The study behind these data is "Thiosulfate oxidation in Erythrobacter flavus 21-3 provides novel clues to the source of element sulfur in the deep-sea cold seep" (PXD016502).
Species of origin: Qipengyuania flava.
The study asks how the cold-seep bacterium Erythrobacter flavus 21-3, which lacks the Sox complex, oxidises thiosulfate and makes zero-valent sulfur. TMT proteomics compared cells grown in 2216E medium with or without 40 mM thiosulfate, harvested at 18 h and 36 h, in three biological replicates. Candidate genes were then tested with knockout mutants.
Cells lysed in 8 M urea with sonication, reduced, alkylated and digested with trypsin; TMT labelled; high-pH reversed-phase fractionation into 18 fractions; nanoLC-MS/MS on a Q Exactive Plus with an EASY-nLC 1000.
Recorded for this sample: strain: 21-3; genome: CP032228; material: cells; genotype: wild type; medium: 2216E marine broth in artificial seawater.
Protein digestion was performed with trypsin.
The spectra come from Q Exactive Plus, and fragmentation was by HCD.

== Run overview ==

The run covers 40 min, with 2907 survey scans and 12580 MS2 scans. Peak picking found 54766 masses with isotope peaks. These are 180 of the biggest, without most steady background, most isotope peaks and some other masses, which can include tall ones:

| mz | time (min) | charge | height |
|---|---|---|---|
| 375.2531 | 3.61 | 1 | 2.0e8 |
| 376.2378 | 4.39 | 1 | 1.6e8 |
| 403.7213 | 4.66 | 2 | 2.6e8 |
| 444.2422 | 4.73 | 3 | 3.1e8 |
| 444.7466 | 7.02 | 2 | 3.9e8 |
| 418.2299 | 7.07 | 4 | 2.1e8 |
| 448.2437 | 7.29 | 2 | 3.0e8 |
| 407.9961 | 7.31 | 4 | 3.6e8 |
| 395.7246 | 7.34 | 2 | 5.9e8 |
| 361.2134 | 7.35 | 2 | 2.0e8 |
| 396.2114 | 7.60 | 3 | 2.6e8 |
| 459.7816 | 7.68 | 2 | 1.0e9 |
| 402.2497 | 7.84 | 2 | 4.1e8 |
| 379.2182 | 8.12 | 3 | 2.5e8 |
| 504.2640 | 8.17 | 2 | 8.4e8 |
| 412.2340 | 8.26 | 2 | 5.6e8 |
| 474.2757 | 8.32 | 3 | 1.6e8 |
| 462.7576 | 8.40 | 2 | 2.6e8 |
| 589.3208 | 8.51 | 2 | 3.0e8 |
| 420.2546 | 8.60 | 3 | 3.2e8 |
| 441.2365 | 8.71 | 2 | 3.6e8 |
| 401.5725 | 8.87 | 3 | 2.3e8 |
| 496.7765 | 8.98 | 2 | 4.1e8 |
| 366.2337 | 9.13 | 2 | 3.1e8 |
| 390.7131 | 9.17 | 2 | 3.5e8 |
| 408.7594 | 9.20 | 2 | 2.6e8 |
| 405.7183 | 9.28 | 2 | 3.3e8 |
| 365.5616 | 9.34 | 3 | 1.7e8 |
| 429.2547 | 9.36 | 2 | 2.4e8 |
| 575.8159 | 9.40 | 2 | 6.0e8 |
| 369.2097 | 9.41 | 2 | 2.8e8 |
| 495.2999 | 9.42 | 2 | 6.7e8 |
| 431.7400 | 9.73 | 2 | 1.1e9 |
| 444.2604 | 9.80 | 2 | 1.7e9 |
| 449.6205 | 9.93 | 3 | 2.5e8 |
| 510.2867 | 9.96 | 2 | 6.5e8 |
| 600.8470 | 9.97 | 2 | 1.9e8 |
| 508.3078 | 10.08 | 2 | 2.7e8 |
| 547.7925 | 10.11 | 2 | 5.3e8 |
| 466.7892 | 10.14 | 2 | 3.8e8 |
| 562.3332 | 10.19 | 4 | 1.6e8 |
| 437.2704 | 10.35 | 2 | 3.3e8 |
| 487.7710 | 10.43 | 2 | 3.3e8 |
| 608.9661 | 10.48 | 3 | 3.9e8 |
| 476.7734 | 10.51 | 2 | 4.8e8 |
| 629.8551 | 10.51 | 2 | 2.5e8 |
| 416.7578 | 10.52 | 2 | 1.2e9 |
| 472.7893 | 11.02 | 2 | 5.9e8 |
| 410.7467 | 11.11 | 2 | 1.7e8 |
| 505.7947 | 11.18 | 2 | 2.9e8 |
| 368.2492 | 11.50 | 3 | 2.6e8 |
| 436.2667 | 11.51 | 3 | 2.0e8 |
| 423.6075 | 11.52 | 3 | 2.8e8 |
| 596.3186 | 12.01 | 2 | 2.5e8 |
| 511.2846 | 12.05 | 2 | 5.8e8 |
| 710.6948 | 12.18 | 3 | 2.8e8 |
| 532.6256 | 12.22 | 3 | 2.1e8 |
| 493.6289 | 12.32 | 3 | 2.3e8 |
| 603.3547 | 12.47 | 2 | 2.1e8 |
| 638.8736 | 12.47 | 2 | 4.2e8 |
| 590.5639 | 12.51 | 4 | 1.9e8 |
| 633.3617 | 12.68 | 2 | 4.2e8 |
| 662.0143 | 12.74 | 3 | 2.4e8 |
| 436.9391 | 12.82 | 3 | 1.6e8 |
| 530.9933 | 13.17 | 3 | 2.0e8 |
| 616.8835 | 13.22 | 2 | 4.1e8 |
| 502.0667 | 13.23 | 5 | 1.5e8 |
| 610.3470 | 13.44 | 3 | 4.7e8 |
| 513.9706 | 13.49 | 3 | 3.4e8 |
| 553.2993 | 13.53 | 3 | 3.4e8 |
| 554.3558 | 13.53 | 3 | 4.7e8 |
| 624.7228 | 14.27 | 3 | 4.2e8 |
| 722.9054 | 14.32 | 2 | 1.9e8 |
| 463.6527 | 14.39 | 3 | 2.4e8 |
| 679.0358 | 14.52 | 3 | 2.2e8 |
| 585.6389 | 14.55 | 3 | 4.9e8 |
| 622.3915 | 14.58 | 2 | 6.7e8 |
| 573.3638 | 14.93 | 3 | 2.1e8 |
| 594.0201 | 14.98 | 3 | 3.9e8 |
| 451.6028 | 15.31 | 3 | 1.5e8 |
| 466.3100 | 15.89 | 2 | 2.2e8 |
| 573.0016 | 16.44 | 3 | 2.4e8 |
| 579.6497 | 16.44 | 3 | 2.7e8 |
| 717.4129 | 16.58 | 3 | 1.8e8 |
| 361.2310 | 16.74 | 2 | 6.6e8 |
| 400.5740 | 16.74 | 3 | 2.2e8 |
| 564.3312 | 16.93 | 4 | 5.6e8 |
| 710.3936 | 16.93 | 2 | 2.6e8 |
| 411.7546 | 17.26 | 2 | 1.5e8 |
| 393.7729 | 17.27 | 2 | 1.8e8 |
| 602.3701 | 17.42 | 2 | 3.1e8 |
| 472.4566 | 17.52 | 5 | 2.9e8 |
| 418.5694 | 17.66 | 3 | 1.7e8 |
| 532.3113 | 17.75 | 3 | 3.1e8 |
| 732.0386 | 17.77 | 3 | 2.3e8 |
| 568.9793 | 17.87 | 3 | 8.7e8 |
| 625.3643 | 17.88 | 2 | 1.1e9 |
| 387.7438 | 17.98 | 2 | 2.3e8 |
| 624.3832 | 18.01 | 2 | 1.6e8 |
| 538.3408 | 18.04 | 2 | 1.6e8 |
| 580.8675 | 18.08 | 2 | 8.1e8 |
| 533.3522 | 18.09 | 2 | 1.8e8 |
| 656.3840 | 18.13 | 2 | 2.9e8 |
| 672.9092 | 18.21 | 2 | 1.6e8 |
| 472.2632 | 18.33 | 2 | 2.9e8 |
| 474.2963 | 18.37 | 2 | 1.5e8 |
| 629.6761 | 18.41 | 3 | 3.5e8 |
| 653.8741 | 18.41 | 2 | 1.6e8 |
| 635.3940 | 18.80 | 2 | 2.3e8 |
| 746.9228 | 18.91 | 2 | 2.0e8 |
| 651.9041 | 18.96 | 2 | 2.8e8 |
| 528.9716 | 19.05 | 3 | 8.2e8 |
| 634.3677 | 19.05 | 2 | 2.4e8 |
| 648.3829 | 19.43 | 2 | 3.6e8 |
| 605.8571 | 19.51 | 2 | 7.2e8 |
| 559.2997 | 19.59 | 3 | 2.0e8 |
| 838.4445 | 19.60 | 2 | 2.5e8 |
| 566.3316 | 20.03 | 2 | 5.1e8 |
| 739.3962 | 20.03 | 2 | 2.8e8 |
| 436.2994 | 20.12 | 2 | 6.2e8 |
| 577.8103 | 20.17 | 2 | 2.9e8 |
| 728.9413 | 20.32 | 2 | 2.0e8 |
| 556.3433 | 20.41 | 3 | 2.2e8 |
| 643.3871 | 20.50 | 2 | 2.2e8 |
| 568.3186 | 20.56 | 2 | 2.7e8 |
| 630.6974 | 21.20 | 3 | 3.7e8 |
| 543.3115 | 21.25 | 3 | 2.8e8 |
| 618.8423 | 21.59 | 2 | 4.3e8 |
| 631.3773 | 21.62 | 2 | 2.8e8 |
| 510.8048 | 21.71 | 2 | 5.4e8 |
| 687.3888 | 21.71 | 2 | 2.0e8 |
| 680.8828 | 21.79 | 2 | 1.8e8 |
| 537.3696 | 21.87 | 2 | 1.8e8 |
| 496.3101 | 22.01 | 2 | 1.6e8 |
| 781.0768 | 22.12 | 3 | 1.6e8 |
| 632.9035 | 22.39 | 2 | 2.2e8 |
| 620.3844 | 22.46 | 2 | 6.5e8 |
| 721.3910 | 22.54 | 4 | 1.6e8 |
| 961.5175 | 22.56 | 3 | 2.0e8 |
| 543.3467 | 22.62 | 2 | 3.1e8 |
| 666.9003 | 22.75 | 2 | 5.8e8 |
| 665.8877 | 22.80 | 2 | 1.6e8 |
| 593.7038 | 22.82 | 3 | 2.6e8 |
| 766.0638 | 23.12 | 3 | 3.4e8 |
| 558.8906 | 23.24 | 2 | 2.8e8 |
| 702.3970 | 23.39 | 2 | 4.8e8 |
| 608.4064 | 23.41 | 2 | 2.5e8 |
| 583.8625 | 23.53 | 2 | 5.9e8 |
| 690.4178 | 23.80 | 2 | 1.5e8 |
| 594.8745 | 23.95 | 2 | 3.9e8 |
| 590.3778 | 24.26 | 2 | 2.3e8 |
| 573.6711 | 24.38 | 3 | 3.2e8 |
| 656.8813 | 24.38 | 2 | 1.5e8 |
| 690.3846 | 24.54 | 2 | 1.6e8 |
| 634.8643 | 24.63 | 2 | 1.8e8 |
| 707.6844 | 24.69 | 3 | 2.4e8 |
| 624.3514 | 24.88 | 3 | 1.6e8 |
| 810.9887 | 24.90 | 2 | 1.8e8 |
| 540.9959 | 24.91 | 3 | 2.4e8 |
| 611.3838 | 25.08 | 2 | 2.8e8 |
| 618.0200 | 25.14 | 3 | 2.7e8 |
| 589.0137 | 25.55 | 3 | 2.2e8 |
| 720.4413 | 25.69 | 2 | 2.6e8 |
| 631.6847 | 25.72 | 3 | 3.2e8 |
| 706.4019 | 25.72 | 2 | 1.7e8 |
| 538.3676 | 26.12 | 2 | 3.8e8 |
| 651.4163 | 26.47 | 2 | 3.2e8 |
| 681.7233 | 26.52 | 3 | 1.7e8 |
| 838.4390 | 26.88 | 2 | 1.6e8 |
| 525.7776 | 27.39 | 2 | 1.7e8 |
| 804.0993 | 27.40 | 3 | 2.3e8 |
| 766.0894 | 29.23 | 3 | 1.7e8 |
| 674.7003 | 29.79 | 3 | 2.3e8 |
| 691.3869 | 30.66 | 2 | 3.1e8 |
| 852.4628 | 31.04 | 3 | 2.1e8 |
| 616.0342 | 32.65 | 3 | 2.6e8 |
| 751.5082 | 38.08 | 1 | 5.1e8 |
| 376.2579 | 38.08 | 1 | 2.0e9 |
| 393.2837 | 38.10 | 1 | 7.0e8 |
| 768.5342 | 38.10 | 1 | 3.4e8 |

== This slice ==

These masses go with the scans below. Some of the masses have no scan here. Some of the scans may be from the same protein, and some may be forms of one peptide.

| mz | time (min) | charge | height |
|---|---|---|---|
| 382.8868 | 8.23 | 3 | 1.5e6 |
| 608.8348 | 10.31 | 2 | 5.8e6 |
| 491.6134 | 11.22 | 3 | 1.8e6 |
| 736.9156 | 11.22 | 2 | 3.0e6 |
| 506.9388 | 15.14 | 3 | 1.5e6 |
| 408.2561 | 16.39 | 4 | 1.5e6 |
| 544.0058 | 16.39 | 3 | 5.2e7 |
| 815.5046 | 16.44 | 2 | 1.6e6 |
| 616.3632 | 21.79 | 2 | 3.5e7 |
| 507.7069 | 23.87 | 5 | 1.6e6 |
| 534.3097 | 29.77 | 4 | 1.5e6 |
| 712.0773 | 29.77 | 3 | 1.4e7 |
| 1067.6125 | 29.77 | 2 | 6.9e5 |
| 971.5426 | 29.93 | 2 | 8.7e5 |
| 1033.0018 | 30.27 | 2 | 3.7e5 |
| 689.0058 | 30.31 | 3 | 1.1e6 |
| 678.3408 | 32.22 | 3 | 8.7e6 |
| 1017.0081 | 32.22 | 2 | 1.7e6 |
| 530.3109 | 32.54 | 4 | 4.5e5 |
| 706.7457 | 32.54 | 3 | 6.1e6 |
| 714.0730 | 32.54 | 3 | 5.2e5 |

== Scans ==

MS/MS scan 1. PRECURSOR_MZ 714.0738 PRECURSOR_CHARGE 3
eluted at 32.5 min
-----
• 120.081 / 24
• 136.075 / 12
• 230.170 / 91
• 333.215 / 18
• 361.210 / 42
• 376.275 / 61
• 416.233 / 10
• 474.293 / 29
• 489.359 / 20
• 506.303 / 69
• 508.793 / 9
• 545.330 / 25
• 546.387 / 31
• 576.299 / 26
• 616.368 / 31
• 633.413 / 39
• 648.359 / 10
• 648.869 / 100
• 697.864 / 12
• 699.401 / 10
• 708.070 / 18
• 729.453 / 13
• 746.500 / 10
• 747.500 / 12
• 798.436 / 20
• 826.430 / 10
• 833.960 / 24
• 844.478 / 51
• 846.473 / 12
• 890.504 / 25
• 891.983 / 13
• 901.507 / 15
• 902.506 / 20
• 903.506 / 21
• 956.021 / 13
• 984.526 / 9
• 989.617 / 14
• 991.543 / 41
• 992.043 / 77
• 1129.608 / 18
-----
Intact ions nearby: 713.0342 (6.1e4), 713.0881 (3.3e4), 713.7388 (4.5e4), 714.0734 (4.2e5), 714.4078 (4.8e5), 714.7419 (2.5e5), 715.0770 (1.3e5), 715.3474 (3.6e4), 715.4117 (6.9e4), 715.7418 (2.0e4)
Marked peaks: 648.869 [y11^2+], 230.170 [intact tag], 376.275 [y1], 844.478 [b6], 361.210 [b1], 633.413 [y4], 616.368 [b4], 474.293 [b2], 545.330 [b3], 890.504 [y16^2+], 833.960 [y15^2+], 798.436 [y14^2+], 489.359 [y2], 333.215 [a1], 708.070 [precursor-H2O^3+], 901.507 [b7], 989.617 [y8], 729.453 [b5], 697.864 [y12-NH3^2+], 746.500 [y5]
Peptide: (+229.16)-MLAALDGIDTAALSGLK(+229.16) and a sodium ion in place of a proton (+21.982 Da), position not fixed by the fragments, probability 90%
Source protein: Phosphomannomutase/phosphoglucomutase (D0Y83_02445, A0A5P6N8B5, Qipengyuania flava)

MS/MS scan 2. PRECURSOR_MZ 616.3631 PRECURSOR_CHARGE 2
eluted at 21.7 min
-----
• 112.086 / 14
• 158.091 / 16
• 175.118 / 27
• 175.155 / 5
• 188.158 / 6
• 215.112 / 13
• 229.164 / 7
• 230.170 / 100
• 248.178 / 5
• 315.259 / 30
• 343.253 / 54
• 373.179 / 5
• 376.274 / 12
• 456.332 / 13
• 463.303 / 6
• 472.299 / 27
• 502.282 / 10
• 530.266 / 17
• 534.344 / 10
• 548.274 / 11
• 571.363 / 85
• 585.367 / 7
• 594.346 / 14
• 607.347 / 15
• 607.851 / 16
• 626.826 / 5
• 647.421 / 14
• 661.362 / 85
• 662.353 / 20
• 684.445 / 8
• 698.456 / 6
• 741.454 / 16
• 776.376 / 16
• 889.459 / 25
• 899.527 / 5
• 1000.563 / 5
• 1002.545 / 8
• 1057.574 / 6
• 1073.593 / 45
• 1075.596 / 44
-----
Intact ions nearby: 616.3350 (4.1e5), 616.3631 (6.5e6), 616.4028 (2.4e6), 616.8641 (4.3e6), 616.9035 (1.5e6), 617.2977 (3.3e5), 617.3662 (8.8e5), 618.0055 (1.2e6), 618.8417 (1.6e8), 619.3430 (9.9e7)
Marked peaks: 230.170 [intact tag], 571.363 [b3], 661.362 [y7], 343.253 [b1], 315.259 [a1], 175.118 [y1], 889.459 [y9], 530.266 [y6-H2O], 158.091 [y1-NH3], 741.454 [b5], 607.851 [precursor-NH3^2+], 776.376 [y8], 607.347 [precursor-H2O^2+], 112.086 [immonium R-NH3], 456.332 [b2], 215.112 [y2-NH3], 548.274 [y6], 684.445 [b4], 373.179 [y4-NH3], 1000.563 [b8], 899.527 [b7]
Peptide: (+229.16)-LLDIGTGTGR, probability 99%
Source protein: ArsR family transcriptional regulator (D0Y83_05850, A0A3T1CGD2, Qipengyuania flava)

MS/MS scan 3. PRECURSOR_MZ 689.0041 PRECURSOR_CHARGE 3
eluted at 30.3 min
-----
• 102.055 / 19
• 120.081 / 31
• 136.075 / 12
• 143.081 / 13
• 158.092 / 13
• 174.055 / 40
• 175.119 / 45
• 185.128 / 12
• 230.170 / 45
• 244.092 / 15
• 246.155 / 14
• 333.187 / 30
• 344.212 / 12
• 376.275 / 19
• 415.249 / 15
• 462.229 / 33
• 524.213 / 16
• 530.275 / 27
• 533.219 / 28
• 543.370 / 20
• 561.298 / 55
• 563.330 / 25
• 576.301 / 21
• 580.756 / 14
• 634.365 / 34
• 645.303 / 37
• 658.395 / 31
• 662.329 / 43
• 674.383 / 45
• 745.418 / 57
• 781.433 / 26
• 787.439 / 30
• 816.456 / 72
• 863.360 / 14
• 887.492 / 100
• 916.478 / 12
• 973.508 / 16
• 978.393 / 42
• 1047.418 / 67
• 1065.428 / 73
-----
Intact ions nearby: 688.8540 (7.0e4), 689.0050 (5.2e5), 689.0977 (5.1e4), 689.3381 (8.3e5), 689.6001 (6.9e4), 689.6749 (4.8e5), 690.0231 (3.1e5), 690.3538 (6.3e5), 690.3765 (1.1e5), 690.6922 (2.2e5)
Marked peaks: 887.492 [y9], 1065.428 [b7], 816.456 [y8], 1047.418 [b7-H2O], 745.418 [y7], 561.298 [y5], 674.383 [y6], 175.119 [y1], 230.170 [intact tag], 978.393 [b6], 645.303 [b4], 462.229 [y4], 333.187 [y3], 530.275 [b3], 102.055 [immonium E], 415.249 [b2], 246.155 [y2], 158.092 [y1-NH3], 143.081 [internal-AA], 185.128 [internal-IA], 344.212 [b1]
Peptide: (+229.16)-NADDW(+31.99)DSIAAALVESAR, probability 90%
Source protein: Racemase (D0Y83_07615, A0A222EXA2, Qipengyuania flava)

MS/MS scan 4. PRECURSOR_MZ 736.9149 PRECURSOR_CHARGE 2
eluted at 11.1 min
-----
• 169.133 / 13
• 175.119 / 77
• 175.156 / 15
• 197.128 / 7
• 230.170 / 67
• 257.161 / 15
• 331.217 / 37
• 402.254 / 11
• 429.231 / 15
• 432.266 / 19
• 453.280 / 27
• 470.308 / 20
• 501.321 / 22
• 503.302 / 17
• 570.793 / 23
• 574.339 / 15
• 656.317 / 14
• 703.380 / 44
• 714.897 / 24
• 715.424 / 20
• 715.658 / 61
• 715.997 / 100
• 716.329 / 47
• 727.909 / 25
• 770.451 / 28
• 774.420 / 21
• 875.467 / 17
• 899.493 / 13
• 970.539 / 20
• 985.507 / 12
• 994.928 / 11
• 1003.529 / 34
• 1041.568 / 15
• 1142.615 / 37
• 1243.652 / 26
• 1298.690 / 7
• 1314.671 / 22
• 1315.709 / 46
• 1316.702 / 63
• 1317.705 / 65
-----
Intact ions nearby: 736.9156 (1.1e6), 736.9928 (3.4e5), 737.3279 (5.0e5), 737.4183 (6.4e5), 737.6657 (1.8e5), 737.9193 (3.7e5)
Marked peaks: 175.119 [y1], 230.170 [intact tag], 703.380 [b5], 1142.615 [y11], 331.217 [b1], 1003.529 [b8], 770.451 [y7], 453.280 [y4-NH3], 727.909 [precursor-H2O^2+], 774.420 [b6], 970.539 [y9], 470.308 [y4], 432.266 [b2], 875.467 [b7], 503.302 [b3], 257.161 [y2-NH3], 574.339 [b4], 1041.568 [y10], 169.133 [internal-PV-CO], 899.493 [y8], 985.507 [b8-H2O], 197.128 [internal-PV]
Peptide: (+229.16)-TTAAEATQPVVR, probability 99%
Source protein: Lipopolysaccharide biosynthesis protein (D0Y83_05950, A0A5P6NA36, Qipengyuania flava)

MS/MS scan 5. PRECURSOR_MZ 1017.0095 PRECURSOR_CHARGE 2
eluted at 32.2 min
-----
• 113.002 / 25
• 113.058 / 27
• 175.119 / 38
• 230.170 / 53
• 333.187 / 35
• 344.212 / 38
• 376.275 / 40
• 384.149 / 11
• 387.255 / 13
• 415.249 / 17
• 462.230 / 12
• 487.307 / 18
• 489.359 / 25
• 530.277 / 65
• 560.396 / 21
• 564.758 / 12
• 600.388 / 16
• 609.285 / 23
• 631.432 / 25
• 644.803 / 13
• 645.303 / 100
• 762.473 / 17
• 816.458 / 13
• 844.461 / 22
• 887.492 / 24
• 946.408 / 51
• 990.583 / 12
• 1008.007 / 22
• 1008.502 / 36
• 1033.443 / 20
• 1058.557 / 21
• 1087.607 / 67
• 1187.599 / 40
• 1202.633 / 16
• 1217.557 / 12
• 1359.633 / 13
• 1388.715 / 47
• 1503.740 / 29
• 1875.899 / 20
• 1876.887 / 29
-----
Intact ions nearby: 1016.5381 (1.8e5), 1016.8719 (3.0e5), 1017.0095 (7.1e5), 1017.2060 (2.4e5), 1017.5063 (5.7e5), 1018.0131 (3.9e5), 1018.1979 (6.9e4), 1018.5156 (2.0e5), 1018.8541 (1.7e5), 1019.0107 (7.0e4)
Against scan 3, this peptide measures about 31.99 Da lighter. The peaks in common include scan 3's b2, b3, b4, y1, y3, y4, y8 and y9. Moved by the same mass: scan 3's b6 to 946.408, b7 to 1033.443.
Marked peaks: 645.303 [b4], 1087.607 [y11], 530.277 [b3], 230.170 [intact tag], 946.408 [b6], 1388.715 [y13], 344.212 [b1], 175.119 [y1], 1008.502 [precursor-NH3^2+], 333.187 [y3], 1503.740 [y14], 887.492 [y9], 1008.007 [precursor-H2O^2+], 1033.443 [b7], 415.249 [b2], 1202.633 [y12], 816.458 [y8], 1359.633 [b11], 387.255 [a2], 1217.557 [b9], 462.230 [y4]
Peptide: (+229.16)-NADDWDSIAAALVESAR, probability 99%
Source protein: Racemase (D0Y83_07615, A0A222EXA2, Qipengyuania flava)

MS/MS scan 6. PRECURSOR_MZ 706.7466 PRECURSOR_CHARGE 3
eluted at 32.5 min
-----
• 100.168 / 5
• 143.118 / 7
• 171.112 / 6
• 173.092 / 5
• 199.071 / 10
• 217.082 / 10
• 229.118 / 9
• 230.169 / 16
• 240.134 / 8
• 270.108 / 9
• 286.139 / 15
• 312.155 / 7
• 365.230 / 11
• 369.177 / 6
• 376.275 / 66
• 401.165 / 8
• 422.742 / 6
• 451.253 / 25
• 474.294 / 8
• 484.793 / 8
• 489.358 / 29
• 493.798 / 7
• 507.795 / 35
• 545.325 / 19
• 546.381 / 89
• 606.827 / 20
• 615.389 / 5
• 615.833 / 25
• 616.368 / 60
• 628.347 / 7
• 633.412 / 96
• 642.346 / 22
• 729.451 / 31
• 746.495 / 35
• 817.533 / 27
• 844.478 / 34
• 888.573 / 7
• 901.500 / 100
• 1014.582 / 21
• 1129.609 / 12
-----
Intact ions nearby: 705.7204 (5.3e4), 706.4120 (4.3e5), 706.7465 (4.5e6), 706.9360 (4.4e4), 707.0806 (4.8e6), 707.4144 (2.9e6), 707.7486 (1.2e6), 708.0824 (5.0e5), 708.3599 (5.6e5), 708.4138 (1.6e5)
Relative to scan 1, this peptide measures about 21.98 Da lighter. Shared peaks include scan 1's b4, b5, b6, b7, y1, y2, y4 and y5.
Marked peaks: 901.500 [b7], 633.412 [y4], 546.381 [y3], 376.275 [y1], 616.368 [b4], 746.495 [y5], 844.478 [b6], 729.451 [b5], 489.358 [y2], 817.533 [y6], 1014.582 [b8], 230.169 [intact tag], 286.139 [internal-LDG], 1129.609 [b9], 217.082 [internal-DT], 199.071 [internal-DT-H2O], 229.118 [internal-LD], 474.294 [b2], 401.165 [internal-DGID], 143.118 [internal-GI-CO], 888.573 [y7], 171.112 [internal-GI], 173.092 [internal-TA]
Peptide: (+229.16)-MLAALDGIDTAALSGLK(+229.16), probability 99%
Source protein: Phosphomannomutase/phosphoglucomutase (D0Y83_02445, A0A5P6N8B5, Qipengyuania flava)

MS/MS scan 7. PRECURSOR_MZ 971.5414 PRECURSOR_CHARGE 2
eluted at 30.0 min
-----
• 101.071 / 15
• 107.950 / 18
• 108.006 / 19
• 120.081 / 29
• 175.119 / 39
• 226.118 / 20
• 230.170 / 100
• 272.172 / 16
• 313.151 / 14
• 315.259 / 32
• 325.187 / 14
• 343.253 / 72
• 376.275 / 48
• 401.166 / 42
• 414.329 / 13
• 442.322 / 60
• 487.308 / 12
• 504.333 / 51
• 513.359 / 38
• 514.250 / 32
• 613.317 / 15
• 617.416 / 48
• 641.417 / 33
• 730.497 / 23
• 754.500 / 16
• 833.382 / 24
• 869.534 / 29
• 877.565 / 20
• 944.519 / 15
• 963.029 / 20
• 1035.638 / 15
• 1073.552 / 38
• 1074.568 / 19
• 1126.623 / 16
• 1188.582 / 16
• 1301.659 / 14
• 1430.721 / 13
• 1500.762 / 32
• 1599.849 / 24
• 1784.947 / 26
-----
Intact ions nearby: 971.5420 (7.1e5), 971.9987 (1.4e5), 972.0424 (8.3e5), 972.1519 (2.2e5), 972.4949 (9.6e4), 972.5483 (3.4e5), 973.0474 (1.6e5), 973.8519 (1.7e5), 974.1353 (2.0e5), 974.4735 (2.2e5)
Marked peaks: 230.170 [intact tag], 343.253 [b1], 442.322 [b2], 175.119 [y1], 513.359 [b3], 1073.552 [y10], 641.417 [b4], 315.259 [a1], 1500.762 [y14], 869.534 [b6], 963.029 [precursor-NH3^2+], 1188.582 [y11], 754.500 [b5], 1126.623 [b8], 101.071 [immonium Q], 944.519 [y9], 1301.659 [y12], 414.329 [a2]
Peptide: (+229.16)-LVAQIDEQLAASGLER, probability 99%
Source protein: Phosphomannomutase/phosphoglucomutase (D0Y83_02445, A0A5P6N8B5, Qipengyuania flava)

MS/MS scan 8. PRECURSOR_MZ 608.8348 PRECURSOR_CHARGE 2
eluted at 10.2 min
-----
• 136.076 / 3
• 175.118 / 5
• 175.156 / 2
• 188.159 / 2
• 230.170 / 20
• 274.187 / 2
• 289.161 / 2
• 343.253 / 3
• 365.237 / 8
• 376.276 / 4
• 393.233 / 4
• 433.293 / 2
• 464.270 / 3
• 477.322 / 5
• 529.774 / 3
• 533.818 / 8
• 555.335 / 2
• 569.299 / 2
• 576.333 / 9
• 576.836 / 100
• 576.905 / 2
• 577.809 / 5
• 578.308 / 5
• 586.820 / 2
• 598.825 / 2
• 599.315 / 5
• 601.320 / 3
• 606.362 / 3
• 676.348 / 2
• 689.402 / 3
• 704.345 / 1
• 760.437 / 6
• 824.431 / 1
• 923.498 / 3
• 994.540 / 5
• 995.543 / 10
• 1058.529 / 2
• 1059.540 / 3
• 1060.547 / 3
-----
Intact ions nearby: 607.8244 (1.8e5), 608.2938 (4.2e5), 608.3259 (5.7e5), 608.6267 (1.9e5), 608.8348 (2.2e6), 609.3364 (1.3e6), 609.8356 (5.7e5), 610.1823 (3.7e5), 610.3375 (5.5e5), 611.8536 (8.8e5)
Marked peaks: 230.170 [intact tag], 365.237 [a1], 175.118 [y1], 393.233 [b1], 136.076 [immonium Y], 274.187 [y2], 824.431 [y7]
Peptide: (+229.16)-YQHIGDVR, probability 35%
Source protein: Cytochrome c biogenesis protein (dsbE, A0A3T1CHW2, Qipengyuania flava), if the peptide is right

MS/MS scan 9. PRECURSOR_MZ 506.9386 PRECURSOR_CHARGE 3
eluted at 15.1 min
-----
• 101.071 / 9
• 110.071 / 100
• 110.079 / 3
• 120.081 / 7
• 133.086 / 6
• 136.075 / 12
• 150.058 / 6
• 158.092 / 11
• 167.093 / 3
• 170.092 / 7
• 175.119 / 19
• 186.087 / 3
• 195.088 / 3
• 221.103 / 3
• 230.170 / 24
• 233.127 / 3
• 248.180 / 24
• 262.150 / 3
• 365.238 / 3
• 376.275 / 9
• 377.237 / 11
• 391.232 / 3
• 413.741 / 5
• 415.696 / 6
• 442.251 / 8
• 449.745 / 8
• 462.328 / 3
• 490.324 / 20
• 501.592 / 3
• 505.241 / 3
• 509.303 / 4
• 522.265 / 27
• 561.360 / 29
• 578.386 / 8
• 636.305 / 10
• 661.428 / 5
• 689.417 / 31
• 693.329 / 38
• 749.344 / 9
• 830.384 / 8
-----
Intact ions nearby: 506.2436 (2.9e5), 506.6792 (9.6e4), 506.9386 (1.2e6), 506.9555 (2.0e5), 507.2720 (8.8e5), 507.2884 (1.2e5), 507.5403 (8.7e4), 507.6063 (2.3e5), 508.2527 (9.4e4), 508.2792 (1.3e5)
Marked peaks: 110.071 [immonium H], 693.329 [y6], 689.417 [b4], 561.360 [b3], 522.265 [y4], 230.170 [intact tag], 490.324 [b2], 175.119 [y1], 136.075 [immonium Y], 158.092 [y1-NH3], 377.237 [b1], 636.305 [y5], 101.071 [immonium Q], 830.384 [y7], 442.251 [b6^2+], 120.081 [immonium F], 415.696 [y7^2+], 413.741 [b5^2+], 167.093 [internal-HG-CO], 195.088 [internal-HG], 505.241 [y4-NH3], 262.150 [y2], 462.328 [a2]
Peptide: (+229.16)-FLAQHGNPYSR, probability 99%
Source protein: Cytochrome c biogenesis protein (dsbE, A0A3T1CHW2, Qipengyuania flava)

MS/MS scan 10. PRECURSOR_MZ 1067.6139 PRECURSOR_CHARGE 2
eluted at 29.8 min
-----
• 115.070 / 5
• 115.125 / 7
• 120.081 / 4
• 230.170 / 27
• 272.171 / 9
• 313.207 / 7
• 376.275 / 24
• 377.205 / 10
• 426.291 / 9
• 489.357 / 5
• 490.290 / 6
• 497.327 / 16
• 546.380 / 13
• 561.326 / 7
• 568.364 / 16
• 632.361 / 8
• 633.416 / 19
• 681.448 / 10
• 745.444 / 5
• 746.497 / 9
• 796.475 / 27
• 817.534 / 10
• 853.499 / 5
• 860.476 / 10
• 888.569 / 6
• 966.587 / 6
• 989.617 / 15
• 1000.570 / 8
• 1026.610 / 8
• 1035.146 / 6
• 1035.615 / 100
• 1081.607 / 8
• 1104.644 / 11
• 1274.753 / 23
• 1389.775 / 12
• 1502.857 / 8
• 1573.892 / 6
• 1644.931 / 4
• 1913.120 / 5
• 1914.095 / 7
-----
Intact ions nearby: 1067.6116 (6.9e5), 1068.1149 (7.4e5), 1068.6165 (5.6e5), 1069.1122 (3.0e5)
Relative to scan 6, the neutral mass is about 16.00 Da heavier. Shared peaks include that scan's y1, y2, y3, y4, y5, y6 and y7. Shifted by that mass: that scan's b2 to 490.290, b4 to 632.361, b5 to 745.444, b6 to 860.476.
Marked peaks: 1035.615 [precursor-CH4SO^2+], 796.475 [b6-CH4SO], 230.170 [intact tag], 376.275 [y1], 1274.753 [y11], 633.416 [y4], 568.364 [b4-CH4SO], 497.327 [b3-CH4SO], 989.617 [y8], 546.380 [y3], 1389.775 [y12], 1104.644 [y9], 377.205 [b1], 681.448 [b5-CH4SO], 860.476 [b6], 817.534 [y6], 746.497 [y5], 426.291 [b2-CH4SO], 632.361 [b4], 1081.607 [b9-CH4SO], 1502.857 [y13], 561.326 [b3], 888.569 [y7], 490.290 [b2], 1573.892 [y14], 745.444 [b5], 853.499 [b7-CH4SO], 489.357 [y2], 1644.931 [y15]
Peptide: (+229.16)-M(+15.99)LAALDGIDTAALSGLK(+229.16), probability 99%
Source protein: Phosphomannomutase/phosphoglucomutase (D0Y83_02445, A0A5P6N8B5, Qipengyuania flava)

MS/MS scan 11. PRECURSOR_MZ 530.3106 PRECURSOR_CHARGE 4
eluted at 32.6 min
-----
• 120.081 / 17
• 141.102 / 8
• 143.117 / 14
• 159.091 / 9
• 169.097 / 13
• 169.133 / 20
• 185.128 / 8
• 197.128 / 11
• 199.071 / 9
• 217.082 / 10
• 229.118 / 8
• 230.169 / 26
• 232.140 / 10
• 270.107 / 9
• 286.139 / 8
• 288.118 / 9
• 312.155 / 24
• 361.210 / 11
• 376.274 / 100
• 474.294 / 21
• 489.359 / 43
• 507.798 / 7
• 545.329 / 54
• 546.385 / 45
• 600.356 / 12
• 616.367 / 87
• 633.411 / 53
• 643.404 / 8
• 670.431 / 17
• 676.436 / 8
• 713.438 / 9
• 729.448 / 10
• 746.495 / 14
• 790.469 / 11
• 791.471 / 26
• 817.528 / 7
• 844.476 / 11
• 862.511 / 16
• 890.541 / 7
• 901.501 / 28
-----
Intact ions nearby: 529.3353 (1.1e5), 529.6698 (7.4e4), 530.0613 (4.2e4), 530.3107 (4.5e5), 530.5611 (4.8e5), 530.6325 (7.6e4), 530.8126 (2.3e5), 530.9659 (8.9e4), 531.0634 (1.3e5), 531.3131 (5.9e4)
The same neutral mass as scan 6, at another charge and at about the same time. Shared peaks include scan 6's b6, b7, y1, y2, y3, y4, y5 and y6.
Marked peaks: 376.274 [y1], 616.367 [b4], 545.329 [b3], 633.411 [y4], 546.385 [y3], 489.359 [y2], 901.501 [b7], 230.169 [intact tag], 474.294 [b2], 746.495 [y5], 600.356 [y10-H2O^2+], 844.476 [b6], 361.210 [b1], 729.448 [b5], 217.082 [internal-DT], 288.118 [internal-DTA], 199.071 [internal-DT-H2O], 270.107 [internal-DTA-H2O], 185.128 [internal-LA], 286.139 [internal-LDG], 229.118 [internal-LD], 817.528 [y6]
Peptide: (+229.16)-MLAALDGIDTAALSGLK(+229.16), probability 99%
Source protein: Phosphomannomutase/phosphoglucomutase (D0Y83_02445, A0A5P6N8B5, Qipengyuania flava)

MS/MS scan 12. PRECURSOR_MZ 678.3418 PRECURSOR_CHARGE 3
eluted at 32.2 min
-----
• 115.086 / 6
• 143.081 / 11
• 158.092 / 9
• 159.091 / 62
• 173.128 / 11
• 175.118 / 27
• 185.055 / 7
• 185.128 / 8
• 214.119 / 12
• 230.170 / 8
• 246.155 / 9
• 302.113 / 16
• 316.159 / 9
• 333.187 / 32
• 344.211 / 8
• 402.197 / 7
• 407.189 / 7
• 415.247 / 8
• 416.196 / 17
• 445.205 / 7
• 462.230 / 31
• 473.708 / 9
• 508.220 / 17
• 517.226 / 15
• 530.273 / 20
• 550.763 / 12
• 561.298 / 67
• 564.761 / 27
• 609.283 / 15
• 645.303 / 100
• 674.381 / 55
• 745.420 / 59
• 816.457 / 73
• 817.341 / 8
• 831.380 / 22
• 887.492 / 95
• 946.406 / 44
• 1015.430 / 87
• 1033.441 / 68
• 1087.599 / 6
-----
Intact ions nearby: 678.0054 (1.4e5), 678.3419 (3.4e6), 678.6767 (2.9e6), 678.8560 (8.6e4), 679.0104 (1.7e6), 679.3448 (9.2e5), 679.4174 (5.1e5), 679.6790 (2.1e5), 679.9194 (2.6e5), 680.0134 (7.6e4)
The same neutral mass as scan 5, at another charge and at about the same time. Shared peaks include scan 5's b6, b7, y1, y3, y4, y8, y9 and y11.
Marked peaks: 645.303 [b4], 887.492 [y9], 1015.430 [b7-H2O], 816.457 [y8], 1033.441 [b7], 561.298 [y5], 159.091 [immonium W], 745.420 [y7], 674.381 [y6], 946.406 [b6], 333.187 [y3], 462.230 [y4], 175.118 [y1], 831.380 [b5], 530.273 [b3], 302.113 [internal-DW], 214.119 [internal-AAA], 143.081 [internal-AA], 246.155 [y2], 316.159 [y3-NH3], 158.092 [y1-NH3], 185.128 [internal-IA], 230.170 [intact tag], 415.247 [b2], 344.211 [b1], 445.205 [y4-NH3], 1087.599 [y11], 115.086 [internal-AA-CO]
Peptide: (+229.16)-NADDWDSIAAALVESAR, probability 99%
Source protein: Racemase (D0Y83_07615, A0A222EXA2, Qipengyuania flava)

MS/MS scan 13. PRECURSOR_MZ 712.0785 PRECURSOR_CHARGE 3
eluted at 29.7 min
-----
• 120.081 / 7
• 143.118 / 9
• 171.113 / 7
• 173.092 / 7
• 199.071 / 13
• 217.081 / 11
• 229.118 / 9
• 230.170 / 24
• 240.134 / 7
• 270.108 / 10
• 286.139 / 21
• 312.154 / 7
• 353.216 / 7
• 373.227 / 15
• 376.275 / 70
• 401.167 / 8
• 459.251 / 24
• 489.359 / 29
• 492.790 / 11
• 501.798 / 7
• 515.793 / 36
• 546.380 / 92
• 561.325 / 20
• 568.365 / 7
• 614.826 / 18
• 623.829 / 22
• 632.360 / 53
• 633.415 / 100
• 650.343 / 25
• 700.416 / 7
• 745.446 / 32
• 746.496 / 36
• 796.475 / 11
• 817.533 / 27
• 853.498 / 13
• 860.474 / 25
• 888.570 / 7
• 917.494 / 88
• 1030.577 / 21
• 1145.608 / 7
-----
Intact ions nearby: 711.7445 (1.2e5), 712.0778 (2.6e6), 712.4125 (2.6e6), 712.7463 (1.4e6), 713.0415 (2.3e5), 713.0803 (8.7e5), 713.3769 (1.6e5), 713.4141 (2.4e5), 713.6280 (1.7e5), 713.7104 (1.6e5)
Same neutral mass as scan 10, at another charge and at about the same time. Recurring here: scan 10's b6, y1, y2, y3, y4, y5, y6 and y7.
Marked peaks: 633.415 [y4], 546.380 [y3], 917.494 [b7], 376.275 [y1], 632.360 [b4], 746.496 [y5], 745.446 [b5], 489.359 [y2], 817.533 [y6], 860.474 [b6], 230.170 [intact tag], 286.139 [internal-LDG], 1030.577 [b8], 561.325 [b3], 199.071 [internal-DT-H2O], 853.498 [b7-CH4SO], 796.475 [b6-CH4SO], 217.081 [internal-DT], 229.118 [internal-LD], 143.118 [internal-GI-CO], 401.167 [internal-DGID], 568.365 [b4-CH4SO], 888.570 [y7], 1145.608 [b9], 173.092 [internal-TA], 171.113 [internal-GI]
Peptide: (+229.16)-M(+15.99)LAALDGIDTAALSGLK(+229.16), probability 99%
Source protein: Phosphomannomutase/phosphoglucomutase (D0Y83_02445, A0A5P6N8B5, Qipengyuania flava)

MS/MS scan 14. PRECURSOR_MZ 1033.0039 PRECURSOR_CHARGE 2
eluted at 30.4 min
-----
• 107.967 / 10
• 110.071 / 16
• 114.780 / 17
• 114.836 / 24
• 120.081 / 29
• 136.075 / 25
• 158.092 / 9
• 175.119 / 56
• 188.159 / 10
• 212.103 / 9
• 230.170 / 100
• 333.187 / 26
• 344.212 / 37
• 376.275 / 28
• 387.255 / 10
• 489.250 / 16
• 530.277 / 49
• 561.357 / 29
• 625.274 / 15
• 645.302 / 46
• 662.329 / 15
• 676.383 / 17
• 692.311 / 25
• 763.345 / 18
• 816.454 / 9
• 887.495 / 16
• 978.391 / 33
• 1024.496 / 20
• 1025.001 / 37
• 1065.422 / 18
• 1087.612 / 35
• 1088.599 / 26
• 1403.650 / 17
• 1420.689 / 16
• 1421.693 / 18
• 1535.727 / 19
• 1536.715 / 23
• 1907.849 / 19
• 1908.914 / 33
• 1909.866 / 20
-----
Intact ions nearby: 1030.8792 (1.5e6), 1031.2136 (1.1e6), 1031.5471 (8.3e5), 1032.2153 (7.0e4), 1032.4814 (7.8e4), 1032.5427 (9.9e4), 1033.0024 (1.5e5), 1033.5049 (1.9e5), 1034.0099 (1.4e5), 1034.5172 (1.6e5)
The same neutral mass as scan 3, at another charge and at about the same time. Shared peaks include scan 3's b3, b4, b6, b7, y1, y3, y8 and y9.
Marked peaks: 230.170 [intact tag], 175.119 [y1], 530.277 [b3], 645.302 [b4], 344.212 [b1], 1025.001 [precursor-NH3^2+ 13C], 1087.612 [y11], 978.391 [b6], 333.187 [y3], 1024.496 [precursor-NH3^2+], 1535.727 [y14], 1065.422 [b7], 1421.693 [y13 13C], 1420.689 [y13], 887.495 [y9], 387.255 [a2], 158.092 [y1-NH3], 816.454 [y8]
Peptide: (+229.16)-NADDW(+31.99)DSIAAALVESAR, probability 90%
Source protein: Racemase (D0Y83_07615, A0A222EXA2, Qipengyuania flava)

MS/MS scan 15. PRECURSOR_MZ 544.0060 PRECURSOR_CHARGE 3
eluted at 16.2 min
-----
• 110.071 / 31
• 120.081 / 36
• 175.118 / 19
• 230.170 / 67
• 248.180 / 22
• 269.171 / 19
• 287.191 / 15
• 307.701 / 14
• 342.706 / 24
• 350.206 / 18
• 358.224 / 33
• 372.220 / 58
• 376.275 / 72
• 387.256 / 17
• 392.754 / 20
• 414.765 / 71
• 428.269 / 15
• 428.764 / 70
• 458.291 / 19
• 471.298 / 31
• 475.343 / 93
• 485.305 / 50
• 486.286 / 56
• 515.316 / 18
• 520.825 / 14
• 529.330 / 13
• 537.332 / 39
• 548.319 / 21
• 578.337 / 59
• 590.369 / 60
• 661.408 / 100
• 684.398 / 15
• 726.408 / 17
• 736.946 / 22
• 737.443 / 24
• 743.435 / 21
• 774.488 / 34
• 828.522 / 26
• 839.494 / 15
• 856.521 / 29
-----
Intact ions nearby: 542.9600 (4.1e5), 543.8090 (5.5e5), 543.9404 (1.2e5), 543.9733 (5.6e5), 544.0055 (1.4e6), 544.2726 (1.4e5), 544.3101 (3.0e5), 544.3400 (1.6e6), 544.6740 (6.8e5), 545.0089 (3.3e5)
Marked peaks: 661.408 [y4], 475.343 [y2], 376.275 [y1], 428.764 [b6^2+], 230.170 [intact tag], 590.369 [y3], 578.337 [b9^2+], 372.220 [b5^2+], 485.305 [b7^2+], 774.488 [y5], 856.521 [b6], 828.522 [a6], 743.435 [b5], 726.408 [b5-NH3], 839.494 [b6-NH3], 520.825 [b8^2+]
Peptide: (+229.16)-RQGATIIADVK(+229.16), probability 99%
Source protein: Phosphomannomutase/phosphoglucomutase (D0Y83_02445, A0A5P6N8B5, Qipengyuania flava)

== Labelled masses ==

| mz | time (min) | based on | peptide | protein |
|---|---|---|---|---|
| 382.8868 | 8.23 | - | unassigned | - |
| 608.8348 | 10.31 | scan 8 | (+229.16)-YQHIGDVR (only a guess) | dsbE, if the peptide is right |
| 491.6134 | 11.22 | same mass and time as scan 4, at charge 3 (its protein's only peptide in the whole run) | (+229.16)-TTAAEATQPVVR | Lipopolysaccharide biosynthesis protein (A0A5P6NA36) (rests on one peptide) |
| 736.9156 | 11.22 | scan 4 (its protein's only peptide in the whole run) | (+229.16)-TTAAEATQPVVR | Lipopolysaccharide biosynthesis protein (A0A5P6NA36) (rests on one peptide) |
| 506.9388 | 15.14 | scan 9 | (+229.16)-FLAQHGNPYSR | dsbE |
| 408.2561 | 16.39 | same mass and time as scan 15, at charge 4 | (+229.16)-RQGATIIADVK(+229.16) | Phosphomannomutase/phosphoglucomutase (A0A5P6N8B5) |
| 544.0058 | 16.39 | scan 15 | (+229.16)-RQGATIIADVK(+229.16) | Phosphomannomutase/phosphoglucomutase (A0A5P6N8B5) |
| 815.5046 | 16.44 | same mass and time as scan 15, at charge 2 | (+229.16)-RQGATIIADVK(+229.16) | Phosphomannomutase/phosphoglucomutase (A0A5P6N8B5) |
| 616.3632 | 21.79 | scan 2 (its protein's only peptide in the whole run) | (+229.16)-LLDIGTGTGR | ArsR family transcriptional regulator (A0A3T1CGD2) (rests on one peptide) |
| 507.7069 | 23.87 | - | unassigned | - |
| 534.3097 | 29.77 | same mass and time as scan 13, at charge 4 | (+229.16)-M(+15.99)LAALDGIDTAALSGLK(+229.16) | Phosphomannomutase/phosphoglucomutase (A0A5P6N8B5) |
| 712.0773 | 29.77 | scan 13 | (+229.16)-M(+15.99)LAALDGIDTAALSGLK(+229.16) | Phosphomannomutase/phosphoglucomutase (A0A5P6N8B5) |
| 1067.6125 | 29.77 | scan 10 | (+229.16)-M(+15.99)LAALDGIDTAALSGLK(+229.16) | Phosphomannomutase/phosphoglucomutase (A0A5P6N8B5) |
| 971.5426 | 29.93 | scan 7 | (+229.16)-LVAQIDEQLAASGLER | Phosphomannomutase/phosphoglucomutase (A0A5P6N8B5) |
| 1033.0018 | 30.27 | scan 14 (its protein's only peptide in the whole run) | (+229.16)-NADDW(+31.99)DSIAAALVESAR | Racemase (A0A222EXA2) (rests on one peptide) |
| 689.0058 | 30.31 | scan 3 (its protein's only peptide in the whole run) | (+229.16)-NADDW(+31.99)DSIAAALVESAR | Racemase (A0A222EXA2) (rests on one peptide) |
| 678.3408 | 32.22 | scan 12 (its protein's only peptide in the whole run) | (+229.16)-NADDWDSIAAALVESAR | Racemase (A0A222EXA2) (rests on one peptide) |
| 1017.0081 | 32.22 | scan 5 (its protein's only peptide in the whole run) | (+229.16)-NADDWDSIAAALVESAR | Racemase (A0A222EXA2) (rests on one peptide) |
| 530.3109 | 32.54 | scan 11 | (+229.16)-MLAALDGIDTAALSGLK(+229.16) | Phosphomannomutase/phosphoglucomutase (A0A5P6N8B5) |
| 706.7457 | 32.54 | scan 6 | (+229.16)-MLAALDGIDTAALSGLK(+229.16) | Phosphomannomutase/phosphoglucomutase (A0A5P6N8B5) |
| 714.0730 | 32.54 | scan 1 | (+229.16)-MLAALDGIDTAALSGLK(+229.16) and a sodium ion in place of a proton (+21.982 Da), position not fixed by the fragments | Phosphomannomutase/phosphoglucomutase (A0A5P6N8B5) |

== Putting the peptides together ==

- Scans 1, 6, 7, 10, 11, 13 and 15: 3 peptides of Phosphomannomutase/phosphoglucomutase (D0Y83_02445, A0A5P6N8B5, Qipengyuania flava). These scans cover residues 160-176, 277-287 and 446-461 of its 467 residues.